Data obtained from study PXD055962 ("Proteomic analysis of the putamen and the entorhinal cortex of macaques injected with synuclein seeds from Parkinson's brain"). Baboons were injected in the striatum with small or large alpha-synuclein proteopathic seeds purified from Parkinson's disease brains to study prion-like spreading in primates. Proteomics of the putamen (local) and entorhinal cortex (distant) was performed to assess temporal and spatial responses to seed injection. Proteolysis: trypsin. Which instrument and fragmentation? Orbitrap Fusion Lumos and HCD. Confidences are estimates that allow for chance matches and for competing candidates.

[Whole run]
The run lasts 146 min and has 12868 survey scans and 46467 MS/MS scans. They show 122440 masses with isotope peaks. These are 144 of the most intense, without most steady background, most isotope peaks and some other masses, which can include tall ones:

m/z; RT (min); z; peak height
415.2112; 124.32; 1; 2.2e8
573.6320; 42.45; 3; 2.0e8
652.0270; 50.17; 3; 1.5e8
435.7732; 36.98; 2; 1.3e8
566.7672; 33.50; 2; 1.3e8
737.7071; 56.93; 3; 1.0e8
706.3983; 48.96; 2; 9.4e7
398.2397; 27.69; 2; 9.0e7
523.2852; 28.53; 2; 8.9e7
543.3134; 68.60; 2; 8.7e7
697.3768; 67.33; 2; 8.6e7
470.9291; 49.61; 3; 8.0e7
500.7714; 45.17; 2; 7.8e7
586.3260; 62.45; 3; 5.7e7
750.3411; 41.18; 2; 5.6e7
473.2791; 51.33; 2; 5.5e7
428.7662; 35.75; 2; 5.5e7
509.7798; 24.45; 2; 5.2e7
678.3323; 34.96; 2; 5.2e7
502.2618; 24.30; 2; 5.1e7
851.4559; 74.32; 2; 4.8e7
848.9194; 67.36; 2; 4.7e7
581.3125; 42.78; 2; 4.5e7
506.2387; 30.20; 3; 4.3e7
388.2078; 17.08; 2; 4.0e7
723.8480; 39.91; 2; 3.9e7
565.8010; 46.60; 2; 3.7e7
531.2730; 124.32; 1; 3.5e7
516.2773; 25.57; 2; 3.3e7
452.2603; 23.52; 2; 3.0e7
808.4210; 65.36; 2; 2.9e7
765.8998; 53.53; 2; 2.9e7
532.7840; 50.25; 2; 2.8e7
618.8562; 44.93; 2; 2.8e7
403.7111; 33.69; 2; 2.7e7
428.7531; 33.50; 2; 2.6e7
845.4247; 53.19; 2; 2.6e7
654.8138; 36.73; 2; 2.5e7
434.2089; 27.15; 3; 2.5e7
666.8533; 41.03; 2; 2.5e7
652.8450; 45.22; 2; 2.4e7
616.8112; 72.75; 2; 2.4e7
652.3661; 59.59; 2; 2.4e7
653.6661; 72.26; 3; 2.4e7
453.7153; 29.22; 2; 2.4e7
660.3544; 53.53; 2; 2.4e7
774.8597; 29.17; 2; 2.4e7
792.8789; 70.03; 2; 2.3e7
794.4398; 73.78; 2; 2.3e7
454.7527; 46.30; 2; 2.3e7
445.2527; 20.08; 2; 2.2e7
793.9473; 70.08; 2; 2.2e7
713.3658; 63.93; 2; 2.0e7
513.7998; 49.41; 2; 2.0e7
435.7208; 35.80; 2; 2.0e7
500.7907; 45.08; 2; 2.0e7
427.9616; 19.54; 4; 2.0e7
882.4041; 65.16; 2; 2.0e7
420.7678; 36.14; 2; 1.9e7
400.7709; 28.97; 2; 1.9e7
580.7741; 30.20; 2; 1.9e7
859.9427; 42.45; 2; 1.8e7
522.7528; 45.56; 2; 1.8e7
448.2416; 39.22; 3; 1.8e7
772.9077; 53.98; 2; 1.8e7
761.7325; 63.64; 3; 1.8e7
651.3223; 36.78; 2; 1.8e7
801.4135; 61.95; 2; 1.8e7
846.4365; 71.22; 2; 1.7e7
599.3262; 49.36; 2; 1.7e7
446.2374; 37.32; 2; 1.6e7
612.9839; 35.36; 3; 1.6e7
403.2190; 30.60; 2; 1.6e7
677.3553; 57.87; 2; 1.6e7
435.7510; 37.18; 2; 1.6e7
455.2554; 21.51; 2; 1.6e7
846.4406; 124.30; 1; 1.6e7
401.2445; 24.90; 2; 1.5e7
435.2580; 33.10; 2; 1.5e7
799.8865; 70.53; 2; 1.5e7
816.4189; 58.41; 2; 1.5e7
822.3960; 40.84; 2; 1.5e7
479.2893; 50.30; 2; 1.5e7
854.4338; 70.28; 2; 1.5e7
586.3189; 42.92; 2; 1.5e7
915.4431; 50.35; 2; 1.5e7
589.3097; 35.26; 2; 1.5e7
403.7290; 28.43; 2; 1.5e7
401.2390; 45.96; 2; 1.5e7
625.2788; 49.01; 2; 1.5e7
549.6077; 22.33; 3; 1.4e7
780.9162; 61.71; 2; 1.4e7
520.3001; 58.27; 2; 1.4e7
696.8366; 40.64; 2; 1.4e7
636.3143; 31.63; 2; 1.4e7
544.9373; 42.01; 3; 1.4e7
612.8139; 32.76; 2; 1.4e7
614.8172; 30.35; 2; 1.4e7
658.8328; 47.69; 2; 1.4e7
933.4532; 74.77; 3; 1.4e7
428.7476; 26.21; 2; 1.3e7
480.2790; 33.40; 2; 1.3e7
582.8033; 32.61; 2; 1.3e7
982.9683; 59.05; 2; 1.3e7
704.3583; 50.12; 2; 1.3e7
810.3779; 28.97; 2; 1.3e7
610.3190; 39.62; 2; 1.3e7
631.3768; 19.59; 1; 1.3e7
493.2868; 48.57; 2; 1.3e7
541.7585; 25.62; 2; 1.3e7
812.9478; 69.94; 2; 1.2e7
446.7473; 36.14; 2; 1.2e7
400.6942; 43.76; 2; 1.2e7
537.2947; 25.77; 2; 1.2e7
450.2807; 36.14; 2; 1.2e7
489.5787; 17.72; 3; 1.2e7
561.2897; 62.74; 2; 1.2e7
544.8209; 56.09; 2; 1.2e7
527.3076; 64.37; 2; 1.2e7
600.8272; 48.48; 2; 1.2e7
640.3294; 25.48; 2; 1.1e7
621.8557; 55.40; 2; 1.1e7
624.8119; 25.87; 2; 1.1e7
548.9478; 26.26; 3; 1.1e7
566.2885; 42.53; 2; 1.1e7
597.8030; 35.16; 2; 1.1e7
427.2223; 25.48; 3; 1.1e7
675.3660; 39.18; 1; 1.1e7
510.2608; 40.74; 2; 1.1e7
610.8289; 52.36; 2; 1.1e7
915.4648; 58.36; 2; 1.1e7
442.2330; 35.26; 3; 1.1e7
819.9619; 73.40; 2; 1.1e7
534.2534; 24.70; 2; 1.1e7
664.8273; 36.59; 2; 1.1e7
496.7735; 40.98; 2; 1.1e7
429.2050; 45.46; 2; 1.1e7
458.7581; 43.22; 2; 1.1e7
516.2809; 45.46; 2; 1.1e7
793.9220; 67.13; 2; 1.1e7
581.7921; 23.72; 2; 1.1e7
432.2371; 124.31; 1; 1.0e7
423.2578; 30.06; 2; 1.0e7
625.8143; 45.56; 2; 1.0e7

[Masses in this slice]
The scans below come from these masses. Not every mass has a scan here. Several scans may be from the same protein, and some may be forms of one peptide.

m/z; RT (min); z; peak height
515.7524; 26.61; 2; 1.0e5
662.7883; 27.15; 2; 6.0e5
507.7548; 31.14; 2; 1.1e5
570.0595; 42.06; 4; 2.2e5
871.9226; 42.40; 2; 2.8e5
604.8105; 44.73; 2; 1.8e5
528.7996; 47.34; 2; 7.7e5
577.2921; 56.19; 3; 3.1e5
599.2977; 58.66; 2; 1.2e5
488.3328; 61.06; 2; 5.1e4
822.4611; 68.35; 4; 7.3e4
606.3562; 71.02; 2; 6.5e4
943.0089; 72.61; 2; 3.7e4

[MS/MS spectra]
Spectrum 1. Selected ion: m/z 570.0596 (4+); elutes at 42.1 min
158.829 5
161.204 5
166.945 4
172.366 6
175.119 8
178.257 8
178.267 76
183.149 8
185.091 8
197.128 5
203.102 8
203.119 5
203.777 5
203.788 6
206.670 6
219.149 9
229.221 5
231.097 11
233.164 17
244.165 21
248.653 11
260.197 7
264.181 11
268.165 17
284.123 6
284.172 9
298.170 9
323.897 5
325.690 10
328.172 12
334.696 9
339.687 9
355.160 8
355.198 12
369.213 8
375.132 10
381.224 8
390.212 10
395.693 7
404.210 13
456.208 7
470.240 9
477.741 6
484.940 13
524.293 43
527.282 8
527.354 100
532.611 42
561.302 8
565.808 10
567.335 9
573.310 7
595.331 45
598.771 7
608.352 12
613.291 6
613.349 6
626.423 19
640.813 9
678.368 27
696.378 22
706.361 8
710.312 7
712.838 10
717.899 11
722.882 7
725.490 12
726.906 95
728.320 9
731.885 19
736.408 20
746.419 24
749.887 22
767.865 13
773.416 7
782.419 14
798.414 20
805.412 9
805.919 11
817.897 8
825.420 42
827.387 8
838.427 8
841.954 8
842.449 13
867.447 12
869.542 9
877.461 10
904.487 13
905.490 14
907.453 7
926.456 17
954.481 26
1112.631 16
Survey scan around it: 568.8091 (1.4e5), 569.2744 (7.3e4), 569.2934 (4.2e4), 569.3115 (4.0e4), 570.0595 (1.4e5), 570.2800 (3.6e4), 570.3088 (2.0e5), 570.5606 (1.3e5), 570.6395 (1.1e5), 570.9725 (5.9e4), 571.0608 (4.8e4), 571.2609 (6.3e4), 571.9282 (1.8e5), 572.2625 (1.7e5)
Likeliest peptide: NRGPVATEPDKDQGSVVPGLLK (99%)
Peak assignments: 197.13 is int PV, 203.10 is int TE-CO, 231.10 is int TE, 260.20 is y2+, 264.18 is y5++, 268.17 is int PVA, 298.17 is b6++, 328.17 is b3+, 339.69 is b7-H2O++, 369.21 is int PVAT, 404.21 is b8-H2O++, 456.21 is int PDKD, 484.94 is y14+++, 524.29 is b5+, 527.35 is y5+, 565.81 is precursor-NH3++++, 567.34 is a6+, 595.33 is b6+, 626.42 is y6+, 640.81 is b12++, 696.38 is b7+, 717.90 is y14-H2O++, 725.49 is y7+, 726.91 is y14++, 767.87 is b15-H2O++, 782.42 is y15-H2O++, 817.90 is b16-NH3++, 825.42 is b8+, 841.95 is y16++, 842.45 is y16++ isotope, 869.54 is y9+, 1112.63 is y11+

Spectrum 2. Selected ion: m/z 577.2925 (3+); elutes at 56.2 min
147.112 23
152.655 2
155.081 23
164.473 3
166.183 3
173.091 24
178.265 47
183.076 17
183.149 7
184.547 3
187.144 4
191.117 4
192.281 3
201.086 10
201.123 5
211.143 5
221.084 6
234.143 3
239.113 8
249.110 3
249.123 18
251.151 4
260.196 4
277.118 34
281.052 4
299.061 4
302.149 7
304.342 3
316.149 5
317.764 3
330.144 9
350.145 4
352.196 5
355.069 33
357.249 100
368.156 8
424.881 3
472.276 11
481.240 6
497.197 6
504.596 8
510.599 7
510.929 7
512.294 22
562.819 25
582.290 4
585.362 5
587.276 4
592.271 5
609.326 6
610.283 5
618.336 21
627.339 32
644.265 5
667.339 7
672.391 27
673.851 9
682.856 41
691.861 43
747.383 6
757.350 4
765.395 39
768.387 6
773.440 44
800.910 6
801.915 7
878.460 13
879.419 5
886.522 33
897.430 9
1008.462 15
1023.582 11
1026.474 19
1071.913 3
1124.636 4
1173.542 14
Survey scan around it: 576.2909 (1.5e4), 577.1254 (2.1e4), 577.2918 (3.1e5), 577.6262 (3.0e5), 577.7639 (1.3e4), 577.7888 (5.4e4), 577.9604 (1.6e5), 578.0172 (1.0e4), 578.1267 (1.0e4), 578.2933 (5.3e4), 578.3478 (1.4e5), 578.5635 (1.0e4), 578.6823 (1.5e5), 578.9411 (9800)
Likeliest peptide: EAFEETHLTSLDPLK (99%)
Peak assignments: 147.11 is y1+, 173.09 is a2+, 183.08 is b2-H2O+, 183.15 is int PL-CO, 201.09 is b2+, 201.12 is int SL, 211.14 is int PL, 239.11 is int TH, 249.12 is int FE-CO, 251.15 is int HL, 260.20 is y2+, 277.12 is int FE, 316.15 is int SLD, 330.14 is b3-H2O+, 350.15 is int ETH-H2O, 352.20 is int THL, 357.25 is y3+, 368.16 is int ETH, 472.28 is y4+, 481.24 is int ETHL, 497.20 is int EETH, 510.60 is y13+++, 510.93 is y13+++ isotope, 512.29 is y9++, 562.82 is y10++, 585.36 is y5+, 618.34 is y11-H2O++, 627.34 is y11++, 672.39 is y6+, 682.86 is y12-H2O++, 691.86 is y12++, 765.40 is y13++, 773.44 is y7+, 800.91 is y14++, 886.52 is y8+, 1023.58 is y9+, 1124.64 is y10+

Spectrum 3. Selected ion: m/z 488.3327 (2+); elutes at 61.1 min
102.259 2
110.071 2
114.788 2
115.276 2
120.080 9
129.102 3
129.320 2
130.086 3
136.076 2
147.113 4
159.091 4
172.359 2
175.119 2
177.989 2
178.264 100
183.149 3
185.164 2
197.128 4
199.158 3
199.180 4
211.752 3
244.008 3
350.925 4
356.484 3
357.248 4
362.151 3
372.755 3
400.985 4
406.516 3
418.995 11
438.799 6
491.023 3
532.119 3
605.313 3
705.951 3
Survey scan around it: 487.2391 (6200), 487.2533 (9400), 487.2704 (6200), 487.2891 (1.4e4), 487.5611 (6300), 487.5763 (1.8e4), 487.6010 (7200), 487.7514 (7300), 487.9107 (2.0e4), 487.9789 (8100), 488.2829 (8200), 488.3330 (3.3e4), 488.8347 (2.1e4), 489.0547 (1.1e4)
Likeliest peptide: VPIIPVPLK (90%)
Peak assignments: 129.10 is y1-H2O+, 130.09 is y1-NH3+, 147.11 is y1+, 197.13 is b2+, 357.25 is y3+, 438.80 is y8++

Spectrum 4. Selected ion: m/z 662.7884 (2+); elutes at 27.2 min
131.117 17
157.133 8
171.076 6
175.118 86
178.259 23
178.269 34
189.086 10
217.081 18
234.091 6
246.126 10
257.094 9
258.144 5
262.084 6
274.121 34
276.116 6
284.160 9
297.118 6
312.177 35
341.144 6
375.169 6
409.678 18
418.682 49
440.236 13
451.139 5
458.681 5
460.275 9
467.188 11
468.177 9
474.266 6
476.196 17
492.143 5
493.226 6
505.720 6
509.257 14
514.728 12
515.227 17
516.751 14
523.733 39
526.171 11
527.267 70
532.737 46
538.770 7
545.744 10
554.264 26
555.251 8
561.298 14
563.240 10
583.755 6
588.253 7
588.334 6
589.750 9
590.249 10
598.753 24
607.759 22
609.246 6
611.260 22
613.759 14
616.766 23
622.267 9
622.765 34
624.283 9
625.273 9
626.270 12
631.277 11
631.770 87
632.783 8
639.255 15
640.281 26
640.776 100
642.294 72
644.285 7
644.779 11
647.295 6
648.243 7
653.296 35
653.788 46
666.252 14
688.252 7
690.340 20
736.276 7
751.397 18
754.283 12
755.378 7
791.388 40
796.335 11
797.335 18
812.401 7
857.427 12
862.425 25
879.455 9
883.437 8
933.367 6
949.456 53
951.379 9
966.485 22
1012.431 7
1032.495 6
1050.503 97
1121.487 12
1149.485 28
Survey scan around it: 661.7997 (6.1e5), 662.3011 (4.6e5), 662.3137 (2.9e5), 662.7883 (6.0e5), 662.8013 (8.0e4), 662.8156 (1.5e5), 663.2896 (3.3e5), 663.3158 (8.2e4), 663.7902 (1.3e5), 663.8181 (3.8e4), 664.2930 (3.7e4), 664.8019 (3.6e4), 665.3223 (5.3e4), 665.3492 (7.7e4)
Likeliest peptide: none found

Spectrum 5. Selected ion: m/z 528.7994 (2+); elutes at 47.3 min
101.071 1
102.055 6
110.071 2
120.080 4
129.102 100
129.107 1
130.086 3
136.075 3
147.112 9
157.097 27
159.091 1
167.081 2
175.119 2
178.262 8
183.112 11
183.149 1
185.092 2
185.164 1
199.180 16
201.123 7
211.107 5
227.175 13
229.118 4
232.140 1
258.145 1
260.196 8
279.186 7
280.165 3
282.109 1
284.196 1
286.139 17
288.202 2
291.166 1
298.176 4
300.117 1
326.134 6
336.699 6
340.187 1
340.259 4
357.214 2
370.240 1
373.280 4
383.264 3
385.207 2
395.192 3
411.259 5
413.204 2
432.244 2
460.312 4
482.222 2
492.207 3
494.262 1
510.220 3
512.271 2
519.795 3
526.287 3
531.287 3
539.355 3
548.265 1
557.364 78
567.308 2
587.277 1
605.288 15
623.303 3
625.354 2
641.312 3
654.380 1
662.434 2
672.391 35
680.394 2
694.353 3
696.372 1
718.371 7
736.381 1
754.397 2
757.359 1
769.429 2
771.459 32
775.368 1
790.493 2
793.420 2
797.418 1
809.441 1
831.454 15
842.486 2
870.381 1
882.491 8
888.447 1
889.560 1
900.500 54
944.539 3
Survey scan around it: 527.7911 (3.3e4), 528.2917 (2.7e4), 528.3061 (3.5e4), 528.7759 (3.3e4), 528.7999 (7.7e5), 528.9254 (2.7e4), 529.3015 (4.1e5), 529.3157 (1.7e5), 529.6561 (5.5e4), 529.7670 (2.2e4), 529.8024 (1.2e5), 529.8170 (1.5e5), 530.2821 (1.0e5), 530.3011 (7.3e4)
Likeliest peptide: GVEVDPSLIK (99%)
Peak assignments: 102.06 is imm E, 129.10 is a2+, 130.09 is y1-NH3+, 147.11 is y1+, 157.10 is b2+, 167.08 is int PS-H2O, 183.11 is int SL-H2O, 185.09 is int PS, 199.18 is int LI-CO, 201.12 is int SL, 211.11 is int VE-H2O, 227.18 is int LI, 229.12 is int VE, 258.15 is a3+, 260.20 is y2+, 279.19 is y5++, 280.17 is int PSL-H2O, 282.11 is int DPS-H2O, 286.14 is b3+, 298.18 is int PSL, 300.12 is int DPS, 336.70 is y6++, 357.21 is a4+, 373.28 is y3+, 385.21 is b4+, 411.26 is int PSLI, 413.20 is int DPSL, 460.31 is y4+, 482.22 is b5-H2O+, 519.80 is precursor-H2O++, 539.36 is y5-H2O+, 557.36 is y5+, 654.38 is y6-H2O+, 672.39 is y6+, 771.46 is y7+, 882.49 is y8-H2O+, 900.50 is y8+

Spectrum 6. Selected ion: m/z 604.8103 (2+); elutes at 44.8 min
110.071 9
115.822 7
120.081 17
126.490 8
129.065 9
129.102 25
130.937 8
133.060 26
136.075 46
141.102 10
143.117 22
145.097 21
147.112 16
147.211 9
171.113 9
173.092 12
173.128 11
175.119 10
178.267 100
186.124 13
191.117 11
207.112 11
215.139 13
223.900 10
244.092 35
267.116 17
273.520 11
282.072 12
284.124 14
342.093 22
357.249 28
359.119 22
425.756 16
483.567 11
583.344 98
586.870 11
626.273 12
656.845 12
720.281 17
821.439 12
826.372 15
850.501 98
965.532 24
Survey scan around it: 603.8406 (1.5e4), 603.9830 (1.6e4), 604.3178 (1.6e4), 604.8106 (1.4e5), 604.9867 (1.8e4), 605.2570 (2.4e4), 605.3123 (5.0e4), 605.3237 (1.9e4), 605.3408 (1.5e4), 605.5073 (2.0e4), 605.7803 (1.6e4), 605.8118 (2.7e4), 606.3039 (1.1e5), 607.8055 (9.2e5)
Likeliest peptide: DQDPAVPEPLK (99%)
Peak assignments: 129.10 is y1-H2O+, 143.12 is int AV-CO, 147.11 is y1+, 171.11 is int AV, 244.09 is b2+, 284.12 is int DPA, 342.09 is b3-NH3+, 357.25 is y3+, 359.12 is b3+, 425.76 is y8++, 583.34 is y5+, 626.27 is b6+, 850.50 is y8+, 965.53 is y9+

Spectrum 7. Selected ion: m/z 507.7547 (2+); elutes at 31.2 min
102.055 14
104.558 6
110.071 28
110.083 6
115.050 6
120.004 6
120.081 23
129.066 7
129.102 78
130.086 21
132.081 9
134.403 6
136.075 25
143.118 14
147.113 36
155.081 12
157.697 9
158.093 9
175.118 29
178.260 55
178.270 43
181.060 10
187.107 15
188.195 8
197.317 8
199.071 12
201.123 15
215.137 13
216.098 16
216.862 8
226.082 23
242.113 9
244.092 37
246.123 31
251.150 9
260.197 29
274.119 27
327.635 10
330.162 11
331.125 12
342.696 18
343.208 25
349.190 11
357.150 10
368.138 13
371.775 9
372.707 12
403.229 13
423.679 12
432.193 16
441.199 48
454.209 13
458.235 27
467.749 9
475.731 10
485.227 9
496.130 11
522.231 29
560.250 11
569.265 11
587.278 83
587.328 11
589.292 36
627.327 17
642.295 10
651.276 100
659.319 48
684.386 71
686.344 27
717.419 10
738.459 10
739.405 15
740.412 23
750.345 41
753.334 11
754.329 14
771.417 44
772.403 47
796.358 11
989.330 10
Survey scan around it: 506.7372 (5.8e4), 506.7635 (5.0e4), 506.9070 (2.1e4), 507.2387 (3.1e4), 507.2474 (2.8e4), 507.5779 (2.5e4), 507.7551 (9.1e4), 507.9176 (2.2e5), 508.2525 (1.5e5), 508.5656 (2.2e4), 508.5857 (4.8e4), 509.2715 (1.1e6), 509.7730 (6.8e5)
Likeliest peptide: NESPMIPAR (99%)
Peak assignments: 102.06 is imm E, 158.09 is y1-NH3+, 175.12 is y1+, 216.10 is a2+, 226.08 is b2-H2O+, 244.09 is b2+, 331.13 is b3+, 342.70 is y6++, 343.21 is y3+, 587.33 is y5+, 684.39 is y6+, 771.42 is y7+

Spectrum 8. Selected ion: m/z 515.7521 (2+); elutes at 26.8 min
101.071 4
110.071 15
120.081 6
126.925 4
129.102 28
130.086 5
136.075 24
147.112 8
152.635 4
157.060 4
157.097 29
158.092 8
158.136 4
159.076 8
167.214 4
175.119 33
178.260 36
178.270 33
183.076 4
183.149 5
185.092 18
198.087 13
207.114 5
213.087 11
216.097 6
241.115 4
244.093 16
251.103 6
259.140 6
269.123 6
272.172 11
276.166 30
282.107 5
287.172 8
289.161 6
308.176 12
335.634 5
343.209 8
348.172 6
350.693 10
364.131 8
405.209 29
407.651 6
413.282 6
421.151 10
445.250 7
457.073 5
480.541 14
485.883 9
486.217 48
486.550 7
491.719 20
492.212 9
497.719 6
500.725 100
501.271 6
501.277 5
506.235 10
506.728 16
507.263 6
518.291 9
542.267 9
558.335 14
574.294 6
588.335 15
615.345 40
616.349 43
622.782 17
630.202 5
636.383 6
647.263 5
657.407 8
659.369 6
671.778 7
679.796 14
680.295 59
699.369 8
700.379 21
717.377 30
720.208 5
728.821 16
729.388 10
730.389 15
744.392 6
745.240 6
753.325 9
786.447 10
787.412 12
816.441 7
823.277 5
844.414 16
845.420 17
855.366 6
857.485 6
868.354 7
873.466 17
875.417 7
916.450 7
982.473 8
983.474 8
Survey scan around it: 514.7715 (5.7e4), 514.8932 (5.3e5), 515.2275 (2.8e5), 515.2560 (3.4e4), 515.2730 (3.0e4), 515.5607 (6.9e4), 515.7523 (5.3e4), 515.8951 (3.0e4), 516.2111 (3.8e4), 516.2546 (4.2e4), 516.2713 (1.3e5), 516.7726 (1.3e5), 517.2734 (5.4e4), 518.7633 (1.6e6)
Relative to scan 7, the neutral mass is about 15.99 Da heavier. Shared peaks include scan 7's b2+, y1+ and y3+. Moved by the same mass, divided by the ion's charge: scan 7's y6+ to 700.38, y6++ to 350.69, y7+ to 787.41.
Likeliest peptide: NESPM[Oxidation]IPAR (90%)
Peak assignments: 158.09 is y1-NH3+, 175.12 is y1+, 216.10 is a2+, 244.09 is b2+, 343.21 is y3+, 350.69 is y6++, 636.38 is y6-CH4SO+, 700.38 is y6+, 787.41 is y7+, 916.45 is y8+
Another precursor seems to contribute: SPDC[Carbamidomethyl]THDNPLETR (3+), giving 185.09 is b2+, 276.17 is y2+, 405.21 is y3+, 518.29 is y4+, 615.35 is y5+, 729.39 is y6+, 844.41 is y7+

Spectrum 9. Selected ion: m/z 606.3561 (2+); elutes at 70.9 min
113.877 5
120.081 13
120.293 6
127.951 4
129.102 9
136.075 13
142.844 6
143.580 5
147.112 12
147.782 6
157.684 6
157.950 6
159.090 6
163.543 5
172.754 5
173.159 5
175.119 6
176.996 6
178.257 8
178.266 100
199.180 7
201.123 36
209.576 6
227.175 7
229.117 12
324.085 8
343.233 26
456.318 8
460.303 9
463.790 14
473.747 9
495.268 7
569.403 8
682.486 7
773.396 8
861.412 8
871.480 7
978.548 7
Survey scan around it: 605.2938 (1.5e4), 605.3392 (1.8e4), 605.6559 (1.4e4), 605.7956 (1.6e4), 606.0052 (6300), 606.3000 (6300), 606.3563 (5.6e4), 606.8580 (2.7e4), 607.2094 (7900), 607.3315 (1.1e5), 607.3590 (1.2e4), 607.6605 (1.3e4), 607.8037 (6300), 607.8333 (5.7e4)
Likeliest peptide: DLGPM[Oxidation]ILLPVK (99%)
Peak assignments: 129.10 is y1-H2O+, 147.11 is y1+, 201.12 is a2+, 229.12 is b2+, 343.23 is y3+, 456.32 is y4+, 463.79 is y8++, 569.40 is y5+, 682.49 is y6+

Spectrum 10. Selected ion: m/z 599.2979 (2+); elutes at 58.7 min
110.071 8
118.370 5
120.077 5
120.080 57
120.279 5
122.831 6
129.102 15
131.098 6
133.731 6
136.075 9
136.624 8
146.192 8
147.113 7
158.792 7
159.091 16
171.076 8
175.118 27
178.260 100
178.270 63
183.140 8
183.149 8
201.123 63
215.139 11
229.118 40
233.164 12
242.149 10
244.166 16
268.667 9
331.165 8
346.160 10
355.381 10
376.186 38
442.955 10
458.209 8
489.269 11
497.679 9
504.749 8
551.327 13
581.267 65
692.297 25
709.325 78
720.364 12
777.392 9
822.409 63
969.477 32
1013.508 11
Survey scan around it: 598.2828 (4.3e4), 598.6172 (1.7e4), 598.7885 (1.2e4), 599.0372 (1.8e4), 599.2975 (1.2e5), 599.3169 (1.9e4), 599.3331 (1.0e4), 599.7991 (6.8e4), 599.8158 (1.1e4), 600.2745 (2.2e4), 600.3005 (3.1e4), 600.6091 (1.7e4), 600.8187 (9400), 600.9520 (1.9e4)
Likeliest peptide: DLFLQGAYDR (99%)
Peak assignments: 120.08 is imm F, 136.08 is imm Y, 175.12 is y1+, 201.12 is a2+, 229.12 is b2+, 242.15 is int LQ, 346.16 is y6-H2O++, 376.19 is b3+, 489.27 is b4+, 581.27 is y5+, 692.30 is y6-NH3+, 709.33 is y6+, 822.41 is y7+, 969.48 is y8+

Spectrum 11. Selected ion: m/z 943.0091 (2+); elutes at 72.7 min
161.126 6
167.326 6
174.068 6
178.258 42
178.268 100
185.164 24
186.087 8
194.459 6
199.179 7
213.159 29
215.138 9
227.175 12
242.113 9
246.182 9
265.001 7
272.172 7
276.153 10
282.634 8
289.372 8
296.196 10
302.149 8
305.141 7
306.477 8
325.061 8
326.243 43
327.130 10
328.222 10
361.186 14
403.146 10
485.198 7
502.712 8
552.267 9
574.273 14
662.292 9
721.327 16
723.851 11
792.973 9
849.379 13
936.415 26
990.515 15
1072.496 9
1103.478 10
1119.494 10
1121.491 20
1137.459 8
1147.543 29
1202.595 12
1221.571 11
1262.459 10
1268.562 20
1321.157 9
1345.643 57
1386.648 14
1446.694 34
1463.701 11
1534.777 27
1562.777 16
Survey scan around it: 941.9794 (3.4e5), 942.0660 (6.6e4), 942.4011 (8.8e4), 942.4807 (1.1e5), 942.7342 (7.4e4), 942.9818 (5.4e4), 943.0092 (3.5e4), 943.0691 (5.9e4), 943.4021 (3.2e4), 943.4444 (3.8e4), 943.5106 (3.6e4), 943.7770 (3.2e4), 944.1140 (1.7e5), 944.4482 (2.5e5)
Likeliest peptide: VILITPTPLC[Carbamidomethyl]E[Methyl]TAWEK (35%); else other (65%)
Peak assignments: 185.16 is a2+, 213.16 is b2+, 276.15 is y2+, 326.24 is b3+, 328.22 is int LIT, 574.27 is y9++, 723.85 is y12++, 1147.54 is y9+, 1345.64 is y11+, 1446.69 is y12+

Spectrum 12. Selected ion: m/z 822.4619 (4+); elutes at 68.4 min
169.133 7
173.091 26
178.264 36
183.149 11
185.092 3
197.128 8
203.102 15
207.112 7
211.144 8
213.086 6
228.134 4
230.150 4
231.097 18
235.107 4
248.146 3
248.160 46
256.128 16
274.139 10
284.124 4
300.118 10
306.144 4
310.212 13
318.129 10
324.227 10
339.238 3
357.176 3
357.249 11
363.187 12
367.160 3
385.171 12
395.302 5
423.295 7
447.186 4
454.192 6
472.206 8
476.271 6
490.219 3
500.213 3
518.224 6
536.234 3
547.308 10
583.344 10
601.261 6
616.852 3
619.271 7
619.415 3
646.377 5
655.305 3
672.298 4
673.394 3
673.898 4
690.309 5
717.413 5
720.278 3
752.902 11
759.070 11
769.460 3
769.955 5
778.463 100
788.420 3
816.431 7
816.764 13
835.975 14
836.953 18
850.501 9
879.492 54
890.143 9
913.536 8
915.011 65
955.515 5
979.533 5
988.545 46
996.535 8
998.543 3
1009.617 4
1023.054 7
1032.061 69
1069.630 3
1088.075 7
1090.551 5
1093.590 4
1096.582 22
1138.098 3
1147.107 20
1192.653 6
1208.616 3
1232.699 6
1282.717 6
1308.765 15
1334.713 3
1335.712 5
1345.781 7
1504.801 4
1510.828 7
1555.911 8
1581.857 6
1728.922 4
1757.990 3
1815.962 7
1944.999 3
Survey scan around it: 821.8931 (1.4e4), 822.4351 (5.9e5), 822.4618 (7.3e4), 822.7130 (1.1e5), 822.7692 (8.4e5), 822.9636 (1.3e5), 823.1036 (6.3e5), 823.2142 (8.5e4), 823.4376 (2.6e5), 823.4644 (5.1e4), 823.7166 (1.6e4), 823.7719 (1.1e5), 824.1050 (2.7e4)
Relative to scan 6, the neutral mass is about 2078.21 Da heavier. Shared peaks include that scan's y3+, y5+ and y8+.
Likeliest peptide: VPIIPVPLKDQDSLVPAPAKDQDPAVPEPLK (90%)
Peak assignments: 169.13 is a2+, 197.13 is b2+, 310.21 is b3+, 339.24 is y3-H2O+, 357.25 is y3+, 395.30 is a4+, 423.30 is b4+, 583.34 is y5+, 619.42 is b6+, 752.90 is y14++, 788.42 is y15++, 836.95 is y16++, 850.50 is y8+, 890.14 is y25+++, 955.52 is y27+++, 1093.59 is y10+, 1208.62 is y11+, 1334.71 is y25++, 1504.80 is y14+
Another precursor seems to contribute: TATESFASDPILYRPVAVALDTK (3+), giving 173.09 is b2+, 248.16 is y2+, 274.14 is b3+, 363.19 is y3+, 476.27 is y4+, 547.31 is y5+, 646.38 is y6+, 717.41 is y7+, 913.54 is y9+, 1069.63 is y10+, 1232.70 is y11+, 1345.78 is y12+, 1555.91 is y14+

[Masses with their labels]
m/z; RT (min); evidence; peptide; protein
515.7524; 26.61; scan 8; NESPM[Oxidation]IPAR; MAP6
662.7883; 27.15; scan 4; unknown; -
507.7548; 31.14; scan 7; NESPMIPAR; MAP6
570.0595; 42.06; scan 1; NRGPVATEPDKDQGSVVPGLLK; MAP6
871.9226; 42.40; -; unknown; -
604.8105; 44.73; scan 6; DQDPAVPEPLK; MAP6
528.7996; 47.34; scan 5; GVEVDPSLIK; OPA1
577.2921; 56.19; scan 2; EAFEETHLTSLDPLK; PNPO
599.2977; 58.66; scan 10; DLFLQGAYDR; Dipeptidyl peptidase 2 (A0A096NWP4)
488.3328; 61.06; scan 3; VPIIPVPLK; MAP6
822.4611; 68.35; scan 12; VPIIPVPLKDQDSLVPAPAKDQDPAVPEPLK; MAP6
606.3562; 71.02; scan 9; DLGPM[Oxidation]ILLPVK; MAP6
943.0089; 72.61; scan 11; VILITPTPLC[Carbamidomethyl]E[Methyl]TAWEK (only a guess); IAH1, if the peptide is right

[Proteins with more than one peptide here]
- Scans 1, 3, 6, 7, 8, 9 and 12: 6 peptides of Microtubule associated protein 6 (MAP6, A0A8I5NZJ8, Papio anubis). These scans cover residues 452-473, 496-506, 540-548 and 729-759 of its 792 residues.